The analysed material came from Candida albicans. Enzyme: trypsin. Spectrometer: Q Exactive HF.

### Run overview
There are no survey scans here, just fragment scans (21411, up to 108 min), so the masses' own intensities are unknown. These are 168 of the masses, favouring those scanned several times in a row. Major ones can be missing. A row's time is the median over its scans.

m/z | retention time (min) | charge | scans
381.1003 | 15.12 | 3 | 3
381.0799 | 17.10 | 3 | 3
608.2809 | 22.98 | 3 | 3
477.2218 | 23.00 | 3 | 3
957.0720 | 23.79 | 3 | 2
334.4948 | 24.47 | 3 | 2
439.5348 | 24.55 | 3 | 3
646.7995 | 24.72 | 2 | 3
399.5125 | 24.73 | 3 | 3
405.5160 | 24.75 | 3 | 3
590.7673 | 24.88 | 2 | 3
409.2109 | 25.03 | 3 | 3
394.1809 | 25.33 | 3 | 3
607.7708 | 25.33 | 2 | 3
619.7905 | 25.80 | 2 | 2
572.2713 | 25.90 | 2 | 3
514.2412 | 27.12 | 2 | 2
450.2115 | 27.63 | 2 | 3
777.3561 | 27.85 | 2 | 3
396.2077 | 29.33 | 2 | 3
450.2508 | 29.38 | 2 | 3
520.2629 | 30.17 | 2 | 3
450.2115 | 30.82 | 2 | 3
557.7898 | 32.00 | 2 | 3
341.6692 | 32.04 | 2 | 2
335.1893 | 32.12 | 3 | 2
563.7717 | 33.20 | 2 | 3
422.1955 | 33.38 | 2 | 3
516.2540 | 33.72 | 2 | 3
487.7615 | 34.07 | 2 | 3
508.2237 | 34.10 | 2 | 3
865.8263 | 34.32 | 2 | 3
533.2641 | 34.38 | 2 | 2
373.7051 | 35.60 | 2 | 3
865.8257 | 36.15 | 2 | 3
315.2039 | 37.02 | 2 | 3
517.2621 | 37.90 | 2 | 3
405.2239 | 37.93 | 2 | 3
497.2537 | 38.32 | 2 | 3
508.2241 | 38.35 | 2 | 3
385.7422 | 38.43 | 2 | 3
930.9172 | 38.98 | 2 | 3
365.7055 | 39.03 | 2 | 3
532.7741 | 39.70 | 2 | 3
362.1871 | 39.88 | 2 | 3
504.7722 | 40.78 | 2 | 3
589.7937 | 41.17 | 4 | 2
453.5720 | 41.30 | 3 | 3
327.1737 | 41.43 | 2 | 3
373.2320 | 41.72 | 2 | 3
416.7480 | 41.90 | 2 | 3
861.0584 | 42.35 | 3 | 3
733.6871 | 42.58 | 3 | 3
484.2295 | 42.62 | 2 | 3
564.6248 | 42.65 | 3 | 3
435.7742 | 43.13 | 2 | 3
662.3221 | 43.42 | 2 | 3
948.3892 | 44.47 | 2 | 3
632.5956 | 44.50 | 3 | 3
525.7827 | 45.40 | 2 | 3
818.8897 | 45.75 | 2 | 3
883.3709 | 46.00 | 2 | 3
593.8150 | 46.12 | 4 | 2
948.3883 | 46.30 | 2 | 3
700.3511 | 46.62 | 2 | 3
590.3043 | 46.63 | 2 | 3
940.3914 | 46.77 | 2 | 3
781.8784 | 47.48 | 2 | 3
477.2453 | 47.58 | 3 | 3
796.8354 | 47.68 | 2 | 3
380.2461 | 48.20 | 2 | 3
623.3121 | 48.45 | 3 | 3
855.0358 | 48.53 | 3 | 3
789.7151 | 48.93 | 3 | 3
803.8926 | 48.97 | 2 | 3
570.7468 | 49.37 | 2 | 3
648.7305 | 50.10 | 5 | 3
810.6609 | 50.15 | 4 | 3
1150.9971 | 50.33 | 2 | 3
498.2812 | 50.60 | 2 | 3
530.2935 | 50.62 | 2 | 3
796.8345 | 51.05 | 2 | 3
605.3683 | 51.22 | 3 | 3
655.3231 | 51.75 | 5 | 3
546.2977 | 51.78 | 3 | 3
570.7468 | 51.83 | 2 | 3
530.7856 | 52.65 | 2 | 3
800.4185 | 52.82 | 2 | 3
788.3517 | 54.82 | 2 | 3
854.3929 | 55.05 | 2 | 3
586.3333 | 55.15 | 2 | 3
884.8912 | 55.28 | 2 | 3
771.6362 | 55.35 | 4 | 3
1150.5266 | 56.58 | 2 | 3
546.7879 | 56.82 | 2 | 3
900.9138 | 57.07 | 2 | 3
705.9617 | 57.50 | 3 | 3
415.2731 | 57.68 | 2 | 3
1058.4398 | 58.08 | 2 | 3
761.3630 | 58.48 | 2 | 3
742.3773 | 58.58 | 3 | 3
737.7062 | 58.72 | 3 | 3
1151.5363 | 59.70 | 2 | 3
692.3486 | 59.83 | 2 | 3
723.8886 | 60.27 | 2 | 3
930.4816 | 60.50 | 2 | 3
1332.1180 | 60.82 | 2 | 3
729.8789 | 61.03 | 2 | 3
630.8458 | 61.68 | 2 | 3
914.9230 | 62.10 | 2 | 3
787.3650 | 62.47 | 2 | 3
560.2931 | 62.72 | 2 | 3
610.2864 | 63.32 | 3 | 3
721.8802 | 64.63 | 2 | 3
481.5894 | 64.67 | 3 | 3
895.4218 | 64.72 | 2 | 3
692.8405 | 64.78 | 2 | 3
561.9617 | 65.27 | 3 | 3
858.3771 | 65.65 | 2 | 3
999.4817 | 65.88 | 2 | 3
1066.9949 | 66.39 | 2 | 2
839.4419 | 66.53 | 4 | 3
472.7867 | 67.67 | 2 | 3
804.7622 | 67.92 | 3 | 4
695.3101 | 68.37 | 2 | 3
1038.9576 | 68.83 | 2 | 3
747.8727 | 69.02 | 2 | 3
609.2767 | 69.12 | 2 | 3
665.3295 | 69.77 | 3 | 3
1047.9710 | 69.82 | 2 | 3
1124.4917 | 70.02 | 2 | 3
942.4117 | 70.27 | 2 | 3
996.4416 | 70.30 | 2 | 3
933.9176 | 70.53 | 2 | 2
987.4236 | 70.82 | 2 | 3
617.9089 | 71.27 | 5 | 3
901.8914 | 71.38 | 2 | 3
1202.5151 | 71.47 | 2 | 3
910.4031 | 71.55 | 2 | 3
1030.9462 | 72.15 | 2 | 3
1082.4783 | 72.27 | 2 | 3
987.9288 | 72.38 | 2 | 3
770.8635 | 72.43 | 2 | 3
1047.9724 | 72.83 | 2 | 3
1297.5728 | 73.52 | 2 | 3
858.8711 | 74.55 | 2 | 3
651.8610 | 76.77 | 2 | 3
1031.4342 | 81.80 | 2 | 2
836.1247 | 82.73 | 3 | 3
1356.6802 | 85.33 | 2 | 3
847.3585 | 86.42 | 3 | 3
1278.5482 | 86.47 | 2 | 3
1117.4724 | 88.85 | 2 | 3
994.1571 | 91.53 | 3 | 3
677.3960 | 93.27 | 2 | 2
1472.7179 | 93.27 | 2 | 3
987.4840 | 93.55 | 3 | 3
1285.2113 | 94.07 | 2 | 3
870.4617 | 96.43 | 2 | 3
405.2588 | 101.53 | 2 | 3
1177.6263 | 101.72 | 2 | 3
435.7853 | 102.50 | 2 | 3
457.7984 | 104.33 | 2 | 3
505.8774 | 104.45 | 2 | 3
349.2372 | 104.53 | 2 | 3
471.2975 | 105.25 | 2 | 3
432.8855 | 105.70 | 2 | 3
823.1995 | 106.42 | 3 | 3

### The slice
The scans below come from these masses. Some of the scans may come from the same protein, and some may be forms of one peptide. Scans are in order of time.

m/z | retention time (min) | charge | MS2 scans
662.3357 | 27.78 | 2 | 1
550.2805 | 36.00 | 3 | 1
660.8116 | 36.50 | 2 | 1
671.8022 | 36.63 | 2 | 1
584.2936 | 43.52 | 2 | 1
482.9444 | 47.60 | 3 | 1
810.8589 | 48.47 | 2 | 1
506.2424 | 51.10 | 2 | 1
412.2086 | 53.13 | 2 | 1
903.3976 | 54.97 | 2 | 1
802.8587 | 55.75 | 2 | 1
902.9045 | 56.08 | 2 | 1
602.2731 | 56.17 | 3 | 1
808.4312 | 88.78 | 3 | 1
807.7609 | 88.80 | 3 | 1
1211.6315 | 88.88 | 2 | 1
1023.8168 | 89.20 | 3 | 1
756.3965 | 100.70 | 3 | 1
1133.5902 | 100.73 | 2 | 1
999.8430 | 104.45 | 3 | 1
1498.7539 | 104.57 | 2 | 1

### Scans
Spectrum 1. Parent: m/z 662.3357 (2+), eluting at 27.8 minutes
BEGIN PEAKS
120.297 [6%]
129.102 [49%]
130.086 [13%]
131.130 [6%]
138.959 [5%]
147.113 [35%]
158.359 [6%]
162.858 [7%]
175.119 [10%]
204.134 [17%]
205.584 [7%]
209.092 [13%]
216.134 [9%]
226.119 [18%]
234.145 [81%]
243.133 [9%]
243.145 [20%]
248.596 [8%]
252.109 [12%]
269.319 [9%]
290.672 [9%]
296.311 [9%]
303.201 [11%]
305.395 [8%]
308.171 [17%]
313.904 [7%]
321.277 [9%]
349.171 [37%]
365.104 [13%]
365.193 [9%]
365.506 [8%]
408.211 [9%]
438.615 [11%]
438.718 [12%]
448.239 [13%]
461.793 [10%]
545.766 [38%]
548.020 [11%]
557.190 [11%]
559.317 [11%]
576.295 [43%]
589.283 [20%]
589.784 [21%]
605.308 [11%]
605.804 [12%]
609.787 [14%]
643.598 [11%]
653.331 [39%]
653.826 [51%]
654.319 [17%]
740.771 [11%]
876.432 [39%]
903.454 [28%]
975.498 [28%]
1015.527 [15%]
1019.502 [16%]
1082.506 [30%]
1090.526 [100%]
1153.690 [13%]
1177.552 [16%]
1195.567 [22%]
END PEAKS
Proposed peptides:
1. HNRPEIEVDSK, probability 0.99
From: Actin-related protein 2/3 complex subunit 4 (ARC19, A0A1D8PRU4)
Annotation:
y1 147.113
y2 234.145
y3 349.171
y4 448.239
b2 252.109
b3 408.211
b7 876.432
b7(2+) 438.718
b8 975.498
b9 1090.526
b9(2+) 545.766
b10 1177.552
b10(2+) 589.283
y1-H2O 129.102
y1-NH3 130.086
y2-H2O 216.134
b6-H2O(2+) 365.193
p-H2O(2+) 653.331
p-NH3(2+) 653.826
internal EI 243.133
b10(2+) iso1 589.784

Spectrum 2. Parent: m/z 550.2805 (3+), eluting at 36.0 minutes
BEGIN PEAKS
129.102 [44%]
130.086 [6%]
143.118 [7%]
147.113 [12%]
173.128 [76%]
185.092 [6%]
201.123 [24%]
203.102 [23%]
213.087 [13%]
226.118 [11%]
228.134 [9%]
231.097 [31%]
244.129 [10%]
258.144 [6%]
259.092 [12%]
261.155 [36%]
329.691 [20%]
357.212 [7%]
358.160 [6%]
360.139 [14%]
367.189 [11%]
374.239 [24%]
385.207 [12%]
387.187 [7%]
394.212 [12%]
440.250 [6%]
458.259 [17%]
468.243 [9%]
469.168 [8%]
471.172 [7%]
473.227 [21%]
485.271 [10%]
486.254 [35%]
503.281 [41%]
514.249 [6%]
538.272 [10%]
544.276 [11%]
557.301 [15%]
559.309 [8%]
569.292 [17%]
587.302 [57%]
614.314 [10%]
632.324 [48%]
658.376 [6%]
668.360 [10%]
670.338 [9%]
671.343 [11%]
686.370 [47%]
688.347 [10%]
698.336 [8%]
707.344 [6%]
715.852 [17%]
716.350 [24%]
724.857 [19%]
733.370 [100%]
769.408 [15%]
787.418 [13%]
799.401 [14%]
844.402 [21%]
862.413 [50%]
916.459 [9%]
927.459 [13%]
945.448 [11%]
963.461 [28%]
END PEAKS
Proposed peptides:
1. TVKEEVTETEELNK, probability 0.99
From: Heat shock protein 90 homolog (HSP90, P46598)
Annotation:
y1 147.113
y2 261.155
y3 374.239
y4 503.281
y5 632.324
y6 733.370
y6(2+) 367.189
y7 862.413
y8 963.461
y12(2+) 724.857
b2 201.123
b4 458.259
b5 587.302
b6 686.370
b7 787.418
b7(2+) 394.212
b8 916.459
y1-H2O 129.102
y1-NH3 130.086
y2-NH3 244.129
y3-NH3 357.212
y4-H2O 485.271
y4-NH3 486.254
y5-H2O 614.314
y6-NH3 716.350
y7-H2O 844.402
y8-H2O 945.448
y8-H2O(2+) 473.227
y12-H2O(2+) 715.852
b4-H2O 440.250
b5-H2O 569.292
b6-H2O 668.360
b7-H2O 769.408
b7-H2O(2+) 385.207
a2 173.128
a5 559.309
a6 658.376
p-H2O(3+) 544.276
internal TE-CO 203.102
internal TE-H2O 213.087
internal TE 231.097
internal KE 258.144
internal EE 259.092
internal EEV 358.160
internal ETE 360.139
internal KEE 387.187
Looks chimeric with: GLGAGANPEVGR/2 at m/z 549.29, with b3 228.134, y5 557.301, y6 671.343, y8 799.401, y10 927.459

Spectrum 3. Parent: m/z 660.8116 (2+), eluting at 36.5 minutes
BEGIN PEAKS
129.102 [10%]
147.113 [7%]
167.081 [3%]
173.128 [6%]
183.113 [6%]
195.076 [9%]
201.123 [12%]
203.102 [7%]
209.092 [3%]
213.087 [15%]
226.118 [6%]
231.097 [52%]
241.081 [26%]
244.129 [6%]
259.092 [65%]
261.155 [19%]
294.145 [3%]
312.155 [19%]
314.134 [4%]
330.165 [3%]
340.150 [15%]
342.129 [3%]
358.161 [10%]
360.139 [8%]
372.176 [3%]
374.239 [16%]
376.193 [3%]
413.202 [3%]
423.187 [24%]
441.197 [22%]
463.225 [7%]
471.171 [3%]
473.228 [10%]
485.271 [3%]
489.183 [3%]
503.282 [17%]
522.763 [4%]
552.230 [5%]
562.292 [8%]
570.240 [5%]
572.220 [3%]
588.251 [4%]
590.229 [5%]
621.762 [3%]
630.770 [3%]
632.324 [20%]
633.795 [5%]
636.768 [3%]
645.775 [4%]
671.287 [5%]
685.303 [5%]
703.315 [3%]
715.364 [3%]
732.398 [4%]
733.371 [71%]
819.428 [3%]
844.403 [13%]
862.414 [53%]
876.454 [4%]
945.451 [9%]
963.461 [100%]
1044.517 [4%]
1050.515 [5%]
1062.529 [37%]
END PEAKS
Compared with scan 2, this peptide measures about 328.21 Da lighter. Shared peaks include that scan's y1, y2, y3, y4, y5, y6, y7 and y8. Shifted by that mass: that scan's b5 to 259.092 (b2 here), b6 to 358.161 (b3 here), b8 to 588.251 (b5 here).
Proposed peptides:
1. EEVTETEELNK, probability 0.99
From: Heat shock protein 90 homolog (HSP90, P46598)
Annotation:
y1 147.113
y2 261.155
y3 374.239
y4 503.282
y5 632.324
y6 733.371
y7 862.414
y8 963.461
y9 1062.529
b2 259.092
b3 358.161
b5 588.251
y1-H2O 129.102
y2-NH3 244.129
y4-H2O 485.271
y6-H2O 715.364
y7-H2O 844.403
y8-H2O 945.451
y8-H2O(2+) 473.228
y9-H2O 1044.517
y9-H2O(2+) 522.763
b2-H2O 241.081
b3-H2O 340.150
b4-H2O 441.197
b5-H2O 570.240
b6-H2O 671.287
a2 231.097
a3 330.165
internal VT-CO 173.128
internal VT-H2O 183.113
internal VT 201.123
internal ETE-H2O 342.129
internal ETE 360.139
internal EEL 372.176
internal ETEE 489.183

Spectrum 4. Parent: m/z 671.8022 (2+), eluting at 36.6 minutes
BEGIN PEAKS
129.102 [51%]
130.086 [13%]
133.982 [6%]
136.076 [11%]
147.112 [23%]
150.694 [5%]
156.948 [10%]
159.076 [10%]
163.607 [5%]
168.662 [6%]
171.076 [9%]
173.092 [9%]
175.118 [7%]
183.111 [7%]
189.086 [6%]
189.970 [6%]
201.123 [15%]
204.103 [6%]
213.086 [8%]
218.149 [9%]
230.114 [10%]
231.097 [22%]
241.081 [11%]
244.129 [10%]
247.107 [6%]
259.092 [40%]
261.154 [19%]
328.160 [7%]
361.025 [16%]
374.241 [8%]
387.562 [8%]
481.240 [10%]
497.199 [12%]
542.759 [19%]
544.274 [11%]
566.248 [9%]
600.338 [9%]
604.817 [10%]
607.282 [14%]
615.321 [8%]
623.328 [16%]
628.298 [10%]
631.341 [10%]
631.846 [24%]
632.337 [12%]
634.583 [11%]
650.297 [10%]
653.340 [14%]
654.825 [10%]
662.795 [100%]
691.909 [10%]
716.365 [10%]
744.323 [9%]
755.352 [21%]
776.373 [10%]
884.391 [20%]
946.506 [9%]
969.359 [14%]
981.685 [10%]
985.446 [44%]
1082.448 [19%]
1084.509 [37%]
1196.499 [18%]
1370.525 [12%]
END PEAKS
Against scan 3, this peptide measures about 21.98 Da heavier. The peaks in common include scan 3's b2, y1, y2 and y3. Moved by the same mass: that scan's y6 to 755.352, y7 to 884.391, y8 to 985.446, y9 to 1084.509.
Proposed peptides:
1. EEVTETEELNK with a sodium ion in place of a proton (+21.982 Da) (unlocalised), probability 0.90
From: Heat shock protein 90 homolog (HSP90, P46598)
Annotation:
y1 147.112
y2 261.154
y3 374.241
y6 755.352
y7 884.391
y8 985.446
y9 1084.509
y9(2+) 542.759
y10(2+) 607.282
b2 259.092
b8 969.359
b9 1082.448
b10 1196.499
y1-H2O 129.102
y1-NH3 130.086
y2-NH3 244.129
b2-H2O 241.081
a2 231.097
p-H2O(2+) 662.795
internal VT-H2O 183.111
internal VT 201.123

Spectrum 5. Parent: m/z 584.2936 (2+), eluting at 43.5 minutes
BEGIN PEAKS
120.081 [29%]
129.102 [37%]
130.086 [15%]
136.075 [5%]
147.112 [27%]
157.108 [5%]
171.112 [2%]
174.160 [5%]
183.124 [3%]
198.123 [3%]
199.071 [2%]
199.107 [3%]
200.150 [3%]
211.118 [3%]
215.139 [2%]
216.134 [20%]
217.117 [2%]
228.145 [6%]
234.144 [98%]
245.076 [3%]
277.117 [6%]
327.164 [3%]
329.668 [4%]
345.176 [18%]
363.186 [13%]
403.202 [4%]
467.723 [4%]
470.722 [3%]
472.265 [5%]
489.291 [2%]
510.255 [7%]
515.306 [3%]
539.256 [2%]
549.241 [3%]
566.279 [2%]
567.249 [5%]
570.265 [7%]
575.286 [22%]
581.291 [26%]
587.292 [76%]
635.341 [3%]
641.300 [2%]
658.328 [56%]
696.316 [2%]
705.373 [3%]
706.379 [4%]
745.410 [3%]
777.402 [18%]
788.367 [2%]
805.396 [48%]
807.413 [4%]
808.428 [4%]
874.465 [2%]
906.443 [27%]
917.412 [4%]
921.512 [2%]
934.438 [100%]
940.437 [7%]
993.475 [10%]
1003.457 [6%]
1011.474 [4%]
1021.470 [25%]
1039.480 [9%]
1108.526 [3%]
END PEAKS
Proposed peptides:
1. RAPFDAFESK, probability 0.99
From: Heat shock protein 90 homolog (HSP90, P46598)
Annotation:
y1 147.112
y2 234.144
y3 363.186
y4 510.255
y5 581.291
y6 696.316
y8 940.437
y8(2+) 470.722
y9 1011.474
b2 228.145
b4 472.265
b5 587.292
b6 658.328
b6(2+) 329.668
b7 805.396
b7(2+) 403.202
b8 934.438
b8(2+) 467.723
b9 1021.470
y1-H2O 129.102
y1-NH3 130.086
y2-H2O 216.134
y2-NH3 217.117
y3-H2O 345.176
b2-NH3 211.118
b5-NH3 570.265
b6-NH3 641.300
b7-NH3 788.367
b8-NH3 917.412
b9-H2O 1003.457
a2 200.150
a7 777.402
a8 906.443
a9 993.475
p-H2O(2+) 575.286
internal FE 277.117
immonium F 120.081

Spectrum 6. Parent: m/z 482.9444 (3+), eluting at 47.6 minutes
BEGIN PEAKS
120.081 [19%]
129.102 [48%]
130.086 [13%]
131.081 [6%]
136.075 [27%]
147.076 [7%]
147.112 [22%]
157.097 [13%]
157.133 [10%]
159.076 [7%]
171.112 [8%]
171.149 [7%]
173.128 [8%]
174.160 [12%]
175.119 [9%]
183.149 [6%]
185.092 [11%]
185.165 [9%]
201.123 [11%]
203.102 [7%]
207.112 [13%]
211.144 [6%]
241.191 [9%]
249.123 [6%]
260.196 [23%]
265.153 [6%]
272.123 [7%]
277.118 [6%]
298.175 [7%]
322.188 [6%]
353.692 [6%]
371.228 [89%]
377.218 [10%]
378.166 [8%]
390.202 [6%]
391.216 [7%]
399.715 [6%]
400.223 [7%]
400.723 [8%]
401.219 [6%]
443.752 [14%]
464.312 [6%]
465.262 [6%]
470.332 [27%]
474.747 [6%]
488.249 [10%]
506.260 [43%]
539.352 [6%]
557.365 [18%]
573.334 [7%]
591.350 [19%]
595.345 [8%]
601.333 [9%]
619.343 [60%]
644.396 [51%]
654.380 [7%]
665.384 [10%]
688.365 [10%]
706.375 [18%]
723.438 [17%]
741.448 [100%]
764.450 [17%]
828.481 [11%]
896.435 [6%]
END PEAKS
Proposed peptides:
1. KTFEISPSSPIIK, probability 0.99
From: Heat shock protein 90 homolog (HSP90, P46598)
Annotation:
y1 147.112
y2 260.196
y4 470.332
y5 557.365
y6 644.396
y7 741.448
y7(2+) 371.228
y8 828.481
b3 377.218
b4 506.260
b5 619.343
b6 706.375
b6(2+) 353.692
y1-H2O 129.102
y1-NH3 130.086
y5-H2O 539.352
y7-H2O 723.438
b4-H2O 488.249
b5-H2O 601.333
b6-H2O 688.365
a5 591.350
internal SP-CO 157.097
internal IS-CO 173.128
internal PI-CO 183.149
internal SP 185.092
internal IS 201.123
internal PI 211.144
internal TF 249.123
internal SPS 272.123
internal FE 277.118
internal ISP 298.175
internal TFE 378.166
internal FEI 390.202
internal PSSPII 595.345
immonium F 120.081

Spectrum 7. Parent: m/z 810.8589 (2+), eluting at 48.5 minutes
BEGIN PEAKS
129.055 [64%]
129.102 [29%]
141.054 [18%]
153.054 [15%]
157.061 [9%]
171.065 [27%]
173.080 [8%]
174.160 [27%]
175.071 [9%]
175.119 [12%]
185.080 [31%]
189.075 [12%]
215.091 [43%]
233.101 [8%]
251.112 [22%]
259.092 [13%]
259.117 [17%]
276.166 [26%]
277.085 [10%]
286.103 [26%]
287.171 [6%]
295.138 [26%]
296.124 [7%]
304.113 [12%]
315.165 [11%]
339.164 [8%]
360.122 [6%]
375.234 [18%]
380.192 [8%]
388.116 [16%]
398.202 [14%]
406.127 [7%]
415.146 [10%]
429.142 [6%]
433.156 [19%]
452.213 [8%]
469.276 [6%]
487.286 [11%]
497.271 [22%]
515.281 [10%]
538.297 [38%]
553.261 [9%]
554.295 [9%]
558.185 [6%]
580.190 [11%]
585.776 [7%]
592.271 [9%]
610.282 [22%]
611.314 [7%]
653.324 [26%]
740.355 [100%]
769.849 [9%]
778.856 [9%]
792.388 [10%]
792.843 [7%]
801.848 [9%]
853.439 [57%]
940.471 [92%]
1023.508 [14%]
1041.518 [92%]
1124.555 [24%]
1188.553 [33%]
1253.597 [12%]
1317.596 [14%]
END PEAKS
Proposed peptides:
1. SSEEM(ox)TSLSDYVTR, probability 0.99
From: Heat shock protein 90 homolog (HSP90, P46598)
Annotation:
y1 175.119
y2 276.166
y3 375.234
y4 538.297
y5 653.324
y6 740.355
y7 853.439
y8 940.471
y9 1041.518
y10 1188.553
y11 1317.596
b2 175.071
b3 304.113
b4 433.156
b5 580.190
y9-H2O 1023.508
y10-CH4SO 1124.555
y10-H2O(2+) 585.776
y11-CH4SO 1253.597
b2-H2O 157.061
b3-H2O 286.103
b4-H2O 415.146
p-CH4SO(2+) 778.856
p-H2O(2+) 801.848
internal EE 259.092
internal EM(ox) 277.085
internal EEM(ox)-H2O 388.116
internal EEM(ox) 406.127

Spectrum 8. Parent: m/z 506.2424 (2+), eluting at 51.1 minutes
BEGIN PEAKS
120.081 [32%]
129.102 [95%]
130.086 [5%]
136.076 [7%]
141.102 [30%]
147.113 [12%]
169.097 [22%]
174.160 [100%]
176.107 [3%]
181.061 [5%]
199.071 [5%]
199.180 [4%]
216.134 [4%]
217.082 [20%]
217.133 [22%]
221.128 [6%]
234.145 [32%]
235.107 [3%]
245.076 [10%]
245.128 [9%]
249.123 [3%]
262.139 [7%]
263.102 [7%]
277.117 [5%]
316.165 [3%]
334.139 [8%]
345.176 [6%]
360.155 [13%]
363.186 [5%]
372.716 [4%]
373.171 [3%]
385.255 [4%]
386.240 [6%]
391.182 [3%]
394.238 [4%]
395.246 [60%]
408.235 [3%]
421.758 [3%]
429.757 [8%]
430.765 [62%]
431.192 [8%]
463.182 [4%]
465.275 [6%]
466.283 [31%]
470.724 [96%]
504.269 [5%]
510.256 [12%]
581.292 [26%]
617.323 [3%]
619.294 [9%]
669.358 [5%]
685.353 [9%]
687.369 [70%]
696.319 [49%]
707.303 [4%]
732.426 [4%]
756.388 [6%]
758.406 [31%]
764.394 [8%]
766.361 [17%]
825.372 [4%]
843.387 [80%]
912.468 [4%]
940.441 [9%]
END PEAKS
Compared with scan 5, this peptide measures about 156.10 Da lighter. Shared peaks include that scan's y1, y2, y3, y4, y5, y6, y8 and y8(2+). Moved by the same mass: scan 5's b4 to 316.165 (b3 here), b5 to 431.192 (b4 here).
Proposed peptides:
1. APFDAFESK, probability 0.99
From: Heat shock protein 90 homolog (HSP90, P46598)
Annotation:
y1 147.113
y2 234.145
y3 363.186
y4 510.256
y5 581.292
y6 696.319
y7 843.387
y8 940.441
y8(2+) 470.724
b2 169.097
b3 316.165
b4 431.192
y1-H2O 129.102
y1-NH3 130.086
y2-H2O 216.134
y3-H2O 345.176
y7-H2O 825.372
a2 141.102
internal FDA 334.139
internal PFD 360.155
internal DAFE 463.182
internal PFDAFE 707.303
immonium F 120.081

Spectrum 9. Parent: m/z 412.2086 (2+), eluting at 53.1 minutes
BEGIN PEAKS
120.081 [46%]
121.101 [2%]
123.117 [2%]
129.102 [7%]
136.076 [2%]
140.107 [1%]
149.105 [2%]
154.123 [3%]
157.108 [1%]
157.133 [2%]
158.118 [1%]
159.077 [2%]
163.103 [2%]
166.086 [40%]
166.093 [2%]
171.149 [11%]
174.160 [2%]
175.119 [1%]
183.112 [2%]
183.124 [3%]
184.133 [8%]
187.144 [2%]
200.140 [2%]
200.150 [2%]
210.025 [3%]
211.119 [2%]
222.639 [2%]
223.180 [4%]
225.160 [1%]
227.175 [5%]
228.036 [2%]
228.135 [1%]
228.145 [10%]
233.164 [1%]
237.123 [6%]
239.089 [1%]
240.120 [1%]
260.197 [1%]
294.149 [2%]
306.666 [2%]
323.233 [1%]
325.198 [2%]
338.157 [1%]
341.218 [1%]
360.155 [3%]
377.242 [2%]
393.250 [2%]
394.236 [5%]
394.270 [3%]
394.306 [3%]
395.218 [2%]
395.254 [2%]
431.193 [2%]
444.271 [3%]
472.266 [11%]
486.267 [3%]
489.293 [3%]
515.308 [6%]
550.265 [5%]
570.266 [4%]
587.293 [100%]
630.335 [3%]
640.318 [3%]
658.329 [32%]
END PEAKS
Relative to scan 5, this peptide measures about 344.17 Da lighter. Recurring here: scan 5's b2, b4, b5 and b6. Moved by the same mass: that scan's y4 to 166.086 (y1 here), y5 to 237.123 (y2 here).
Proposed peptides:
1. RAPFDAF, probability 0.95
From: Heat shock protein 90 homolog (HSP90, P46598)
Annotation:
y1 166.086
y2 237.123
b2 228.145
b3 325.198
b4 472.266
b5 587.293
b5(2+) 294.149
b6 658.329
b2-NH3 211.119
b5-NH3 570.266
b6-H2O 640.318
a2 200.150
a4 444.271
a6 630.335
internal PFD 360.155
internal APFD 431.193
immonium F 120.081

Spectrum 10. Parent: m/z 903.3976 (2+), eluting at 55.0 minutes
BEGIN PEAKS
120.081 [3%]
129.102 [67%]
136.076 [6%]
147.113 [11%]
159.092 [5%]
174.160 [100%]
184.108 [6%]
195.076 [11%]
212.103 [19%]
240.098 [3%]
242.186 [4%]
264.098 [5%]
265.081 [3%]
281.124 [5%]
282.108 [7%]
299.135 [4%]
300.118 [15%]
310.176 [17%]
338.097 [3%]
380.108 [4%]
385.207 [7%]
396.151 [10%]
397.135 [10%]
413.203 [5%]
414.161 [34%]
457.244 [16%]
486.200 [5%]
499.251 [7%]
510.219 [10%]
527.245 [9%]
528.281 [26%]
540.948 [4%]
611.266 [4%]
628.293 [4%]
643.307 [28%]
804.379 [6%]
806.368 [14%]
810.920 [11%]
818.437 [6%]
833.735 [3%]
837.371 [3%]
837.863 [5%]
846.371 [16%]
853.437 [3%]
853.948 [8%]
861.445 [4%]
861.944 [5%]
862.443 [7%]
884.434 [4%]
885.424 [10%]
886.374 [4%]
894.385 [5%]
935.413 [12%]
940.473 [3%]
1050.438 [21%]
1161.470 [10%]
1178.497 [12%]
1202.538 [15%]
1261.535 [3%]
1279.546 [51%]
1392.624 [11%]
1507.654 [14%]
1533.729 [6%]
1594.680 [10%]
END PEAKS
Proposed peptides:
1. NPSDITQDEYN(deam)AFYK, probability 0.99
From: Heat shock protein 90 homolog (HSP90, P46598)
Annotation:
y1 147.113
y2 310.176
y3 457.244
y4 528.281
y5 643.307
y6 806.368
y7 935.413
y8 1050.438
y9 1178.497
y10 1279.546
y11 1392.624
y12 1507.654
y13 1594.680
y14(2+) 846.371
b2 212.103
b3 299.135
b4 414.161
b5 527.245
b6 628.293
y1-H2O 129.102
y9-NH3 1161.470
y10-H2O 1261.535
y14-H2O(2+) 837.371
y14-NH3(2+) 837.863
b2-NH3 195.076
b3-H2O 281.124
b3-NH3 282.108
b4-H2O 396.151
b4-NH3 397.135
b5-NH3 510.219
b6-NH3 611.266
a2 184.108
a5 499.251
p-H2O(2+) 894.385
internal PSD 300.118
internal PSDI 413.203
immonium F 120.081
immonium Y 136.076

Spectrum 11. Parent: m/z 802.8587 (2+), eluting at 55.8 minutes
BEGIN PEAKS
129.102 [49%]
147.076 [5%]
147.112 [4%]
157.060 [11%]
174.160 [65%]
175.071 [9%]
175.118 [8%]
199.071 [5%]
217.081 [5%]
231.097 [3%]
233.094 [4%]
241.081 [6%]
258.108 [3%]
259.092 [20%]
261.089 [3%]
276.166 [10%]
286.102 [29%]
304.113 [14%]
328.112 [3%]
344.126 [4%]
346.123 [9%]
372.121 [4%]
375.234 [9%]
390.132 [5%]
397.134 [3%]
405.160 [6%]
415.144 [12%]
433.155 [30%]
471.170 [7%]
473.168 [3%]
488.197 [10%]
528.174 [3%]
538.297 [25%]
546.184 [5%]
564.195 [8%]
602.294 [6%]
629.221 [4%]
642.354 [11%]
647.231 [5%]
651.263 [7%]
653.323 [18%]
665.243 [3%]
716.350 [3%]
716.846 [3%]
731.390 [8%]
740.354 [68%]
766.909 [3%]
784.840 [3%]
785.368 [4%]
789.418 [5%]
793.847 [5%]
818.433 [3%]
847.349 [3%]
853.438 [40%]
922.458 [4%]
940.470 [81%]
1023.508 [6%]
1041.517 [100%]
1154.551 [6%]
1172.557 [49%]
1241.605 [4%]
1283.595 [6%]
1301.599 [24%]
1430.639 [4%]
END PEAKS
Compared with scan 7, the neutral mass is about 16.00 Da lighter. Shared peaks include scan 7's y2, y3, y4, y5, y6, y7, y8 and y9. Moved by the same mass: scan 7's b5 to 564.195, y10 to 1172.557, y11 to 1301.599.
Proposed peptides:
1. SSEEMTSLSDYVTR, probability 0.99
From: Heat shock protein 90 homolog (HSP90, P46598)
Annotation:
y1 175.118
y2 276.166
y3 375.234
y4 538.297
y5 653.323
y6 740.354
y7 853.438
y8 940.470
y9 1041.517
y10 1172.557
y11 1301.599
y12 1430.639
b2 175.071
b3 304.113
b4 433.155
b5 564.195
b6 665.243
y8-H2O 922.458
y9-H2O 1023.508
y10-H2O 1154.551
y11-H2O 1283.595
b2-H2O 157.060
b3-H2O 286.102
b4-H2O 415.144
b5-H2O 546.184
b6-H2O 647.231
b8-H2O 847.349
a2 147.076
a4 405.160
p-H2O(2+) 793.847
internal SE-H2O 199.071
internal SE 217.081
internal EE-CO 231.097
internal MT 233.094
internal EE-H2O 241.081
internal EE 259.092
internal EM 261.089
internal SEE-H2O 328.112
internal SEE 346.123
internal EEM-H2O 372.121
internal EEM 390.132

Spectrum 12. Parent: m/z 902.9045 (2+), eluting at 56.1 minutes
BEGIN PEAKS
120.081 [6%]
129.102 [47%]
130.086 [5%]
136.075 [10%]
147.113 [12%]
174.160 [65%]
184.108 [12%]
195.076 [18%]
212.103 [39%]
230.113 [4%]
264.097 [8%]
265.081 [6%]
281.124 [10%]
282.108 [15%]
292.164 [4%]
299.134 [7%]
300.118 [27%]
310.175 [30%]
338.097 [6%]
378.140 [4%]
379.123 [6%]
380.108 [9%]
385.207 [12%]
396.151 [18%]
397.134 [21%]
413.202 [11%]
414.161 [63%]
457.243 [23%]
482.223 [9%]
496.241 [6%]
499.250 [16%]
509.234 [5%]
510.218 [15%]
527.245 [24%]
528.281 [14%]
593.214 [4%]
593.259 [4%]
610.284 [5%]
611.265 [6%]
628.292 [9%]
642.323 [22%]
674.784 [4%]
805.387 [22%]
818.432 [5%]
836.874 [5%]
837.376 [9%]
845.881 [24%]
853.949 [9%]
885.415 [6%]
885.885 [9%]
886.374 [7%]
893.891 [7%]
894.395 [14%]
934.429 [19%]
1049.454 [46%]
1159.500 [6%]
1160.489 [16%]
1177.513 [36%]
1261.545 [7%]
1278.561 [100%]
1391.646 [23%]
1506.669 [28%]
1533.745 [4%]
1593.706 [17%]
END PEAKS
Against scan 10, this peptide measures about 0.99 Da lighter. Recurring here: scan 10's b3, b4, b5, b6, y1, y2, y3 and y4. Shifted by that mass: scan 10's y5 to 642.323, y6 to 805.387, y7 to 934.429, y8 to 1049.454, y9 to 1177.513.
Proposed peptides:
1. NPSDITQDEYNAFYK, probability 0.99
From: Heat shock protein 90 homolog (HSP90, P46598)
Annotation:
y1 147.113
y2 310.175
y3 457.243
y4 528.281
y5 642.323
y6 805.387
y7 934.429
y8 1049.454
y9 1177.513
y10 1278.561
y11 1391.646
y12 1506.669
y13 1593.706
y14(2+) 845.881
b2 212.103
b3 299.134
b4 414.161
b5 527.245
b6 628.292
y1-H2O 129.102
y1-NH3 130.086
y2-H2O 292.164
y9-H2O 1159.500
y9-NH3 1160.489
y10-NH3 1261.545
y14-H2O(2+) 836.874
b2-NH3 195.076
b3-H2O 281.124
b3-NH3 282.108
b4-H2O 396.151
b4-NH3 397.134
b5-H2O 509.234
b5-NH3 510.218
b6-H2O 610.284
b6-NH3 611.265
a2 184.108
a5 499.250
p-H2O(2+) 893.891
p-NH3(2+) 894.395
internal TQ 230.113
internal PSD 300.118
internal PSDI 413.202
immonium F 120.081
immonium Y 136.075
y14-H2O(2+) iso1 837.376

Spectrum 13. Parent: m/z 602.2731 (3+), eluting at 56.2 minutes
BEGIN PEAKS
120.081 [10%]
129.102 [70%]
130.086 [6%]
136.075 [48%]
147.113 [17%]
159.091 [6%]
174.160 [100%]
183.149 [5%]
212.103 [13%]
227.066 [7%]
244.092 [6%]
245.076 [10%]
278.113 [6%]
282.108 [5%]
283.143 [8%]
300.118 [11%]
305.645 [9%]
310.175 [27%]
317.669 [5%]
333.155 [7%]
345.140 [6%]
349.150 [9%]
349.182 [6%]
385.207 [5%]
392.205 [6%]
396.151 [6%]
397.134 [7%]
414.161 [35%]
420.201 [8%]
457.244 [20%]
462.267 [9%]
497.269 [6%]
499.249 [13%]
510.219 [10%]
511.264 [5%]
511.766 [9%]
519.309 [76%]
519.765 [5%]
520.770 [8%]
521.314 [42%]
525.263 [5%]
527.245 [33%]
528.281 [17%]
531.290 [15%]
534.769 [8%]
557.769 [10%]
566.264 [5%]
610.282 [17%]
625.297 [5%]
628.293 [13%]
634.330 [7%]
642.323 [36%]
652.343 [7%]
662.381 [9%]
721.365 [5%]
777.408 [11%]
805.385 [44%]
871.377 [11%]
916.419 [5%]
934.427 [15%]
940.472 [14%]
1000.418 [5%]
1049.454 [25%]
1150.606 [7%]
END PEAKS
Same neutral mass as scan 12, in a different charge state and at about the same time. Shared peaks include that scan's y1, y2, y3, y4, y5, y6, y7 and y8.
Proposed peptides:
1. NPSDITQDEYNAFYK, probability 0.99
From: Heat shock protein 90 homolog (HSP90, P46598)
Annotation:
y1 147.113
y2 310.175
y3 457.244
y4 528.281
y5 642.323
y6 805.385
y7 934.427
y8 1049.454
b2 212.103
b4 414.161
b5 527.245
b6 628.293
b8 871.377
b9 1000.418
y1-H2O 129.102
y1-NH3 130.086
y5-NH3 625.297
y7-H2O 916.419
b3-NH3 282.108
b4-H2O 396.151
b4-NH3 397.134
b5-NH3 510.219
b6-H2O 610.282
a5 499.249
internal DE-H2O 227.066
internal QD 244.092
internal DE 245.076
internal YN 278.113
internal PSD 300.118
internal NAF 333.155
internal TQD 345.140
internal YNA 349.150
immonium F 120.081
immonium Y 136.075

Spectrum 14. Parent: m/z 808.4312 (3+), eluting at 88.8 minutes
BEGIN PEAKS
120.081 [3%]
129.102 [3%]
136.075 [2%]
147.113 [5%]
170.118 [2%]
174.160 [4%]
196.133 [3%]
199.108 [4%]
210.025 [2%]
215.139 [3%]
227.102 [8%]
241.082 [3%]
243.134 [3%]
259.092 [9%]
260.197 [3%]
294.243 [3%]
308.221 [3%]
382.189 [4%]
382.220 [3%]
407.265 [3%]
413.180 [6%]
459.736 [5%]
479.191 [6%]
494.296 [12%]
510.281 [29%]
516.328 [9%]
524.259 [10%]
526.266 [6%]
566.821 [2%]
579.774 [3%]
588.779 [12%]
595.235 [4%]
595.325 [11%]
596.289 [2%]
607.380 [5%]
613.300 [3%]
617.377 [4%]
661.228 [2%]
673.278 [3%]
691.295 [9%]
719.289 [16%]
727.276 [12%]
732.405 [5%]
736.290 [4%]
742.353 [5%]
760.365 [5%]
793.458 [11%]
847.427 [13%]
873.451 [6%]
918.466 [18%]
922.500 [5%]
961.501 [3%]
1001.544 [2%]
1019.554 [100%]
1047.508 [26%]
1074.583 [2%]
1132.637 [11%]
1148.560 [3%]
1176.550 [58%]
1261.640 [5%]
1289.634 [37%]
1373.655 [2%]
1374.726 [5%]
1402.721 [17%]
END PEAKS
Proposed peptides:
1. RVFITDDAEELIPEWLSFIK via the M+2 peak, probability 0.99
From: Heat shock protein 90 homolog (HSP90, P46598)
Annotation:
y1 147.113
y2 260.197
y3 407.265
y4 494.296
y5 607.380
y6 793.458
y7 922.500
y8 1019.554
y8(2+) 510.281
y9 1132.637
y9(2+) 566.821
b4 516.328
b5 617.377
b6 732.405
b7 847.427
b8 918.466
b8(2+) 459.736
b9 1047.508
b9(2+) 524.259
b10 1176.550
b10(2+) 588.779
b11 1289.634
b12 1402.721
y1-H2O 129.102
y8-H2O 1001.544
b10-H2O(2+) 579.774
a10 1148.560
a11 1261.640
a12 1374.726
internal PE-CO 199.108
internal IT 215.139
internal PE 227.102
internal EE-H2O 241.082
internal EL 243.134
internal EE 259.092
internal PEW 413.180
internal IPEW 526.266
internal PEWLS 613.300
internal PEWLSF 760.365

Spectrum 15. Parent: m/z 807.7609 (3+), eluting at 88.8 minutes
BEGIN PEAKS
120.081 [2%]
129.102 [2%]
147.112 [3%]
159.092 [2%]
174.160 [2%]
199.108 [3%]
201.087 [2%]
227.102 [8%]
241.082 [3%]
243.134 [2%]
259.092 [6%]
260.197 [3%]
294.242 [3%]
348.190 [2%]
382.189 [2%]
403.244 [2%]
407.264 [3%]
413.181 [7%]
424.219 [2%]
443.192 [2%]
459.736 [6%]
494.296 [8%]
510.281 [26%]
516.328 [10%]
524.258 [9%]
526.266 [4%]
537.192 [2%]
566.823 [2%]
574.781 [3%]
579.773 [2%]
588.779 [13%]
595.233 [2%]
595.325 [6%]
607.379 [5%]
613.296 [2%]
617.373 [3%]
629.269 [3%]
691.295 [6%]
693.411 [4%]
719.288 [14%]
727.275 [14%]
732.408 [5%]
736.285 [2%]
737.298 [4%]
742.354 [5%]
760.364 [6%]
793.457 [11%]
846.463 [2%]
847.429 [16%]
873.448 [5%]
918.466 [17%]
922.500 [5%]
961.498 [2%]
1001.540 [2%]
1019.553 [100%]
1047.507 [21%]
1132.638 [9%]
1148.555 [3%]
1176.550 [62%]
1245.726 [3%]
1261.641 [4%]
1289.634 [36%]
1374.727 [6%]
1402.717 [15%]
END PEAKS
Proposed peptides:
1. RVFITDDAEELIPEWLSFIK, probability 0.99
From: Heat shock protein 90 homolog (HSP90, P46598)
Annotation:
y1 147.112
y2 260.197
y3 407.264
y4 494.296
y5 607.379
y6 793.457
y7 922.500
y8 1019.553
y8(2+) 510.281
y9 1132.638
y9(2+) 566.823
y10 1245.726
b3 403.244
b4 516.328
b5 617.373
b6 732.408
b7 847.429
b7(2+) 424.219
b8 918.466
b8(2+) 459.736
b9 1047.507
b9(2+) 524.258
b10 1176.550
b10(2+) 588.779
b11 1289.634
b12 1402.717
y1-H2O 129.102
y8-H2O 1001.540
b2-NH3(2+) 120.081
b10-H2O(2+) 579.773
a10 1148.555
a11 1261.641
a12 1374.727
internal PE-CO 199.108
internal AE 201.087
internal PE 227.102
internal EE-H2O 241.082
internal EL 243.134
internal EE 259.092
internal LSF 348.190
internal PEW 413.181
internal IPEW 526.266
internal PEWLS 613.296
internal PEWLSF 760.364
immonium W 159.092

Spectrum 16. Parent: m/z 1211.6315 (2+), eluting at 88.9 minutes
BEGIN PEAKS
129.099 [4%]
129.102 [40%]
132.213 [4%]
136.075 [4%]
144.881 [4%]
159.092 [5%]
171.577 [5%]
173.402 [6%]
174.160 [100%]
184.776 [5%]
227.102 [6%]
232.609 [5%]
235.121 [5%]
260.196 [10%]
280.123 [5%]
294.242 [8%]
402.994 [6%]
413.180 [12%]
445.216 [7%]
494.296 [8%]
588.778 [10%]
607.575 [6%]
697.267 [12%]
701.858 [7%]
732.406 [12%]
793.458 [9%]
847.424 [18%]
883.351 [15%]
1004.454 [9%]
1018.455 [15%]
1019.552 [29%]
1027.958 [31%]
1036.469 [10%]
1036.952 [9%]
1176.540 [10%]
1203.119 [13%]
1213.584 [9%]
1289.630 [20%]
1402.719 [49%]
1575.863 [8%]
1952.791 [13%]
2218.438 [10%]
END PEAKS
Proposed peptides:
1. RVFITDDAEELIPEWLSFIK via the M+1 peak, probability 0.90
From: Heat shock protein 90 homolog (HSP90, P46598)
Annotation:
y2 260.196
y4 494.296
y6 793.458
y8 1019.552
b6 732.406
b7 847.424
b10 1176.540
b10(2+) 588.778
b11 1289.630
b12 1402.719
b12(2+) 701.858
y1-H2O 129.102
internal PEW 413.180
immonium W 159.092

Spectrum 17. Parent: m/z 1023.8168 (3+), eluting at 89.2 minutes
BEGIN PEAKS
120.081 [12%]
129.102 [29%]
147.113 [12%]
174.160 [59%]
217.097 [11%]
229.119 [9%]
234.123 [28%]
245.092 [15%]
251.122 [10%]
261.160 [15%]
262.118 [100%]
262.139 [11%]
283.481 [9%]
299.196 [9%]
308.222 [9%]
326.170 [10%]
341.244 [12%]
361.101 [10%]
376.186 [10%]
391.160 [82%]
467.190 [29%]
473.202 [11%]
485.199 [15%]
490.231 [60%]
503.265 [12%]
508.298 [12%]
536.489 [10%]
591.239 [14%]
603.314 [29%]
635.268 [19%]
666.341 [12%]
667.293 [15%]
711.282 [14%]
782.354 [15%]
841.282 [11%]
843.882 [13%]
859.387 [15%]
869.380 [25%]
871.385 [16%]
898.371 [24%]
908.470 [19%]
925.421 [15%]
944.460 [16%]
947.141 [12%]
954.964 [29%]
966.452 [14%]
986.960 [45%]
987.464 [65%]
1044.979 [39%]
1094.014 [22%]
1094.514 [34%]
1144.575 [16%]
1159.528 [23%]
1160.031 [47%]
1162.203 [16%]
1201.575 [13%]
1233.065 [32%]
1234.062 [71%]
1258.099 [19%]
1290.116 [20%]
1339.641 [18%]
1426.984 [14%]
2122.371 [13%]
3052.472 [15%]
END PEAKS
Proposed peptides:
1. NFEVLFMVDPIDEYAM(ox)TQLKEFEDK via the M+2 peak, probability 0.90
From: Heat shock protein 90 homolog (HSP90, P46598)
Annotation:
y1 147.113
y2 262.139
y5 667.293
y7 908.470
y16(2+) 986.960
y18(2+) 1094.014
y19(2+) 1159.528
y20(2+) 1233.065
b2 262.118
b3 391.160
b4 490.231
b5 603.314
y1-H2O 129.102
y16-CH4SO(2+) 954.964
b2-NH3 245.092
b4-NH3 473.202
a2 234.123
internal DPI 326.170
internal FEV 376.186
immonium F 120.081
y16(2+) iso1 987.464
y18(2+) iso1 1094.514
y19(2+) iso1 1160.031

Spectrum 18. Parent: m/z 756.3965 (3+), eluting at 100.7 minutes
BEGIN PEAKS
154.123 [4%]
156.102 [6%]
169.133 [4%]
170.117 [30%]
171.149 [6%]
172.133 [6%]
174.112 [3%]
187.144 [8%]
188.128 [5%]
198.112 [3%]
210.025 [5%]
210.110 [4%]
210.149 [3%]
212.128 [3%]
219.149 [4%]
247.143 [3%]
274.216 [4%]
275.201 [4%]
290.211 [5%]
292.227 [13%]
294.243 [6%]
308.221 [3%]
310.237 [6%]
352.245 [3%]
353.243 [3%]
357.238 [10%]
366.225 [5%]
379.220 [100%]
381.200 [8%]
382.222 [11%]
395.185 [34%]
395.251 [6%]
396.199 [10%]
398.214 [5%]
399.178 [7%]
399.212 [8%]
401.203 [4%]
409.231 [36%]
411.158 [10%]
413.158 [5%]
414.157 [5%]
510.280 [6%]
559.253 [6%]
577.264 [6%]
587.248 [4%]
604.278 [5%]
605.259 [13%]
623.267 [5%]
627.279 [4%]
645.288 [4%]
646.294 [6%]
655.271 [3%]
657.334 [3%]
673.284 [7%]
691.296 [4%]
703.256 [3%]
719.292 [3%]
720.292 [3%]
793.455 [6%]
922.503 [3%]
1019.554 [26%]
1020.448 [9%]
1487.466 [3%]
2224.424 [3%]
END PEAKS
Proposed peptides:
1. VFITDDAEELIPEWLSFIK via the M+2 peak, probability 0.85
From: Heat shock protein 90 homolog (HSP90, P46598)
Annotation:
y6 793.455
y7 922.503
y8 1019.554
y8(2+) 510.280
b2 247.143
b9 1020.448
a2 219.149

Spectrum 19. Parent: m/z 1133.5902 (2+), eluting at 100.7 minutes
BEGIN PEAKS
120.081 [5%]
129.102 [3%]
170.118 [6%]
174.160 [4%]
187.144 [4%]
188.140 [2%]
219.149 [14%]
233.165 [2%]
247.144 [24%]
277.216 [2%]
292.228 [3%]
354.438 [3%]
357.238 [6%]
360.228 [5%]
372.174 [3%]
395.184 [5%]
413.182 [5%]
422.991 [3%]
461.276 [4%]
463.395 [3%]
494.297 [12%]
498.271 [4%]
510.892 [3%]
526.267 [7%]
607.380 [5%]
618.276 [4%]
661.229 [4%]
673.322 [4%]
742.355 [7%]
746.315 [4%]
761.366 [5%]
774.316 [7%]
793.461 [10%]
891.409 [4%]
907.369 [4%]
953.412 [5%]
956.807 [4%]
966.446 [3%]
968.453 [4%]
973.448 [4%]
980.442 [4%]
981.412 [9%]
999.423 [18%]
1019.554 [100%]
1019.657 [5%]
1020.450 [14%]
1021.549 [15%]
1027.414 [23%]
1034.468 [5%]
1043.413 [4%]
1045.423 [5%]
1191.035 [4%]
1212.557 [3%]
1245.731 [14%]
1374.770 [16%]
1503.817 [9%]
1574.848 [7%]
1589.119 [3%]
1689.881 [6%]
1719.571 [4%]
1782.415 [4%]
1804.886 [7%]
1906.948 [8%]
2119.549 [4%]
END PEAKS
Proposed peptides:
1. VFITDDAEELIPEWLSFIK via the M+1 peak, probability 0.99
From: Heat shock protein 90 homolog (HSP90, P46598)
Annotation:
y4 494.297
y5 607.380
y6 793.461
y8 1019.554
y10 1245.731
y11 1374.770
y12 1503.817
y13 1574.848
y14 1689.881
y15 1804.886
b2 247.144
b3 360.228
b4 461.276
b8 891.409
b9 1020.450
y1-H2O 129.102
b6-H2O 673.322
a2 219.149
internal EEL 372.174
internal PEW 413.182
internal IPEW 526.267
immonium F 120.081

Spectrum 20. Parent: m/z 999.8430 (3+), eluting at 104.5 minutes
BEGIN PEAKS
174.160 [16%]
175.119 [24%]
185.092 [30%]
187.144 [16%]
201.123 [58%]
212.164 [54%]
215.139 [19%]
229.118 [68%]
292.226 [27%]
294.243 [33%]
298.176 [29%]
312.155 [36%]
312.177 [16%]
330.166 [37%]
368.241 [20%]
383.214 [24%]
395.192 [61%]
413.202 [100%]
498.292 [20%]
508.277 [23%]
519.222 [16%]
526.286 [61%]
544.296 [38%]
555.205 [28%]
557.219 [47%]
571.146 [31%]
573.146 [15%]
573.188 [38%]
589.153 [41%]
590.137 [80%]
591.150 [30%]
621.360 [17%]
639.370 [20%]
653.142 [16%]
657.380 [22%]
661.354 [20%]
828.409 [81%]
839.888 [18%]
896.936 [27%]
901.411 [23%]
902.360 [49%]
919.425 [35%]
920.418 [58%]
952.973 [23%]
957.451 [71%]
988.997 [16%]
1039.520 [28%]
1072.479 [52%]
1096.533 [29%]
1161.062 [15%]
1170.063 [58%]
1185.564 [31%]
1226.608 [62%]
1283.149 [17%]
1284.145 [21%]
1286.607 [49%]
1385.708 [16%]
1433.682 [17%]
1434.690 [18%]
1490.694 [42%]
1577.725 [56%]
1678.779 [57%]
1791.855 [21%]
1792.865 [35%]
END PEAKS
Proposed peptides:
1. DLTTLLFDTALLTSGFTLDEPSNFAHR via the M+2 peak, probability 0.99
From: Heat shock protein 90 homolog (HSP90, P46598)
Annotation:
y1 175.119
y2 312.177
y3 383.214
y7 828.409
y8 957.451
y9 1072.479
y10 1185.564
y11 1286.607
y12 1433.682
y13 1490.694
y14 1577.725
y15 1678.779
y15(2+) 839.888
y16 1791.855
y17(2+) 952.973
y20(2+) 1096.533
y21(2+) 1170.063
y22(2+) 1226.608
y23(2+) 1283.149
b2 229.118
b3 330.166
b5 544.296
b6 657.380
y21-H2O(2+) 1161.062
b3-H2O 312.155
b4-H2O 413.202
b5-H2O 526.286
b6-H2O 639.370
a2 201.123
internal PS 185.092
internal LT-CO 187.144
internal LT 215.139
y12 iso1 1434.690
y16 iso1 1792.865

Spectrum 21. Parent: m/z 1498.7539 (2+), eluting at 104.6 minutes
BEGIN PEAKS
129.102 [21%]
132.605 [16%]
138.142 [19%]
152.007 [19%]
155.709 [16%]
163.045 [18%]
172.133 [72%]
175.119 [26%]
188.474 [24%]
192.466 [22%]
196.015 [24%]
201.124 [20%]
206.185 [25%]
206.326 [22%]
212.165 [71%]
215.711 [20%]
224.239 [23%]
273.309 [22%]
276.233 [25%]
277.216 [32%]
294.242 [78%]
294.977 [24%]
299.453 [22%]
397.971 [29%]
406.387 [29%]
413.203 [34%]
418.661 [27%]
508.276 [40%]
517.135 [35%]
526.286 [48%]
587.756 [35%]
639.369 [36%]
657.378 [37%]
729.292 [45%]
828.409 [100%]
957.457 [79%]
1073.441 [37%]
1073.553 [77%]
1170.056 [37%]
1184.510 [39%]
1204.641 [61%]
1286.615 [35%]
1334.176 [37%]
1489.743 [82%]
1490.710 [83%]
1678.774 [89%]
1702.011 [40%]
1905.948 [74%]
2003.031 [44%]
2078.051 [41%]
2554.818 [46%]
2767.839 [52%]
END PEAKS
Proposed peptides:
1. DLTTLLFDTALLTSGFTLDEPSNFAHR via the M+1 peak, probability 0.90
From: Heat shock protein 90 homolog (HSP90, P46598)
Annotation:
y1 175.119
y7 828.409
y8 957.457
y11 1286.615
y13 1490.710
y15 1678.774
y21(2+) 1170.056
b6 657.378
b11 1204.641
b4-H2O 413.203
b5-H2O 526.286
b6-H2O 639.369
b10-H2O 1073.553
a2 201.124
p-NH3(2+) 1489.743

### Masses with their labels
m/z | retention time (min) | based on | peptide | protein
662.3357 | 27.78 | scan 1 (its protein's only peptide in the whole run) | HNRPEIEVDSK | ARC19 (rests on one peptide)
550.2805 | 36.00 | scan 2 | TVKEEVTETEELNK | HSP90
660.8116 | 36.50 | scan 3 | EEVTETEELNK | HSP90
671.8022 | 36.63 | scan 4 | EEVTETEELNK and a sodium ion in place of a proton (+21.982 Da), position not fixed by the fragments | HSP90
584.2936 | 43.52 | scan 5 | RAPFDAFESK | HSP90
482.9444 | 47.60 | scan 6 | KTFEISPSSPIIK | HSP90
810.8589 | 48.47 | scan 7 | SSEEM(ox)TSLSDYVTR | HSP90
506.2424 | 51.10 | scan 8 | APFDAFESK | HSP90
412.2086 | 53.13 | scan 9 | RAPFDAF | HSP90
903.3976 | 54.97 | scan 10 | NPSDITQDEYN(deam)AFYK | HSP90
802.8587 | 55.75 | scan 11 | SSEEMTSLSDYVTR | HSP90
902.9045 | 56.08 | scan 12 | NPSDITQDEYNAFYK | HSP90
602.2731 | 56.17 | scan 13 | NPSDITQDEYNAFYK | HSP90
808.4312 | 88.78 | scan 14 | RVFITDDAEELIPEWLSFIK via the M+2 peak | HSP90
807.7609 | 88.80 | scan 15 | RVFITDDAEELIPEWLSFIK | HSP90
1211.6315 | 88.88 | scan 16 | RVFITDDAEELIPEWLSFIK via the M+1 peak | HSP90
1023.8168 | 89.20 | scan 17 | NFEVLFMVDPIDEYAM(ox)TQLKEFEDK via the M+2 peak | HSP90
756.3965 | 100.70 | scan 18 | VFITDDAEELIPEWLSFIK via the M+2 peak | HSP90
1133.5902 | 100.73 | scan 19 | VFITDDAEELIPEWLSFIK via the M+1 peak | HSP90
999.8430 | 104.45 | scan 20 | DLTTLLFDTALLTSGFTLDEPSNFAHR via the M+2 peak | HSP90
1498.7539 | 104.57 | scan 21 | DLTTLLFDTALLTSGFTLDEPSNFAHR via the M+1 peak | HSP90

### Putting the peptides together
- Scans 2, 3, 4, 5, 6, 7, 8, 9, 10, 11, 12, 13, 14, 15, 16, 17, 18, 19, 20 and 21: 12 peptides of Heat shock protein 90 homolog (HSP90, P46598). These scans cover residues 256-269, 277-291, 323-332, 344-363, 447-460, 492-516, 608-620 and 638-664 of its 707 residues.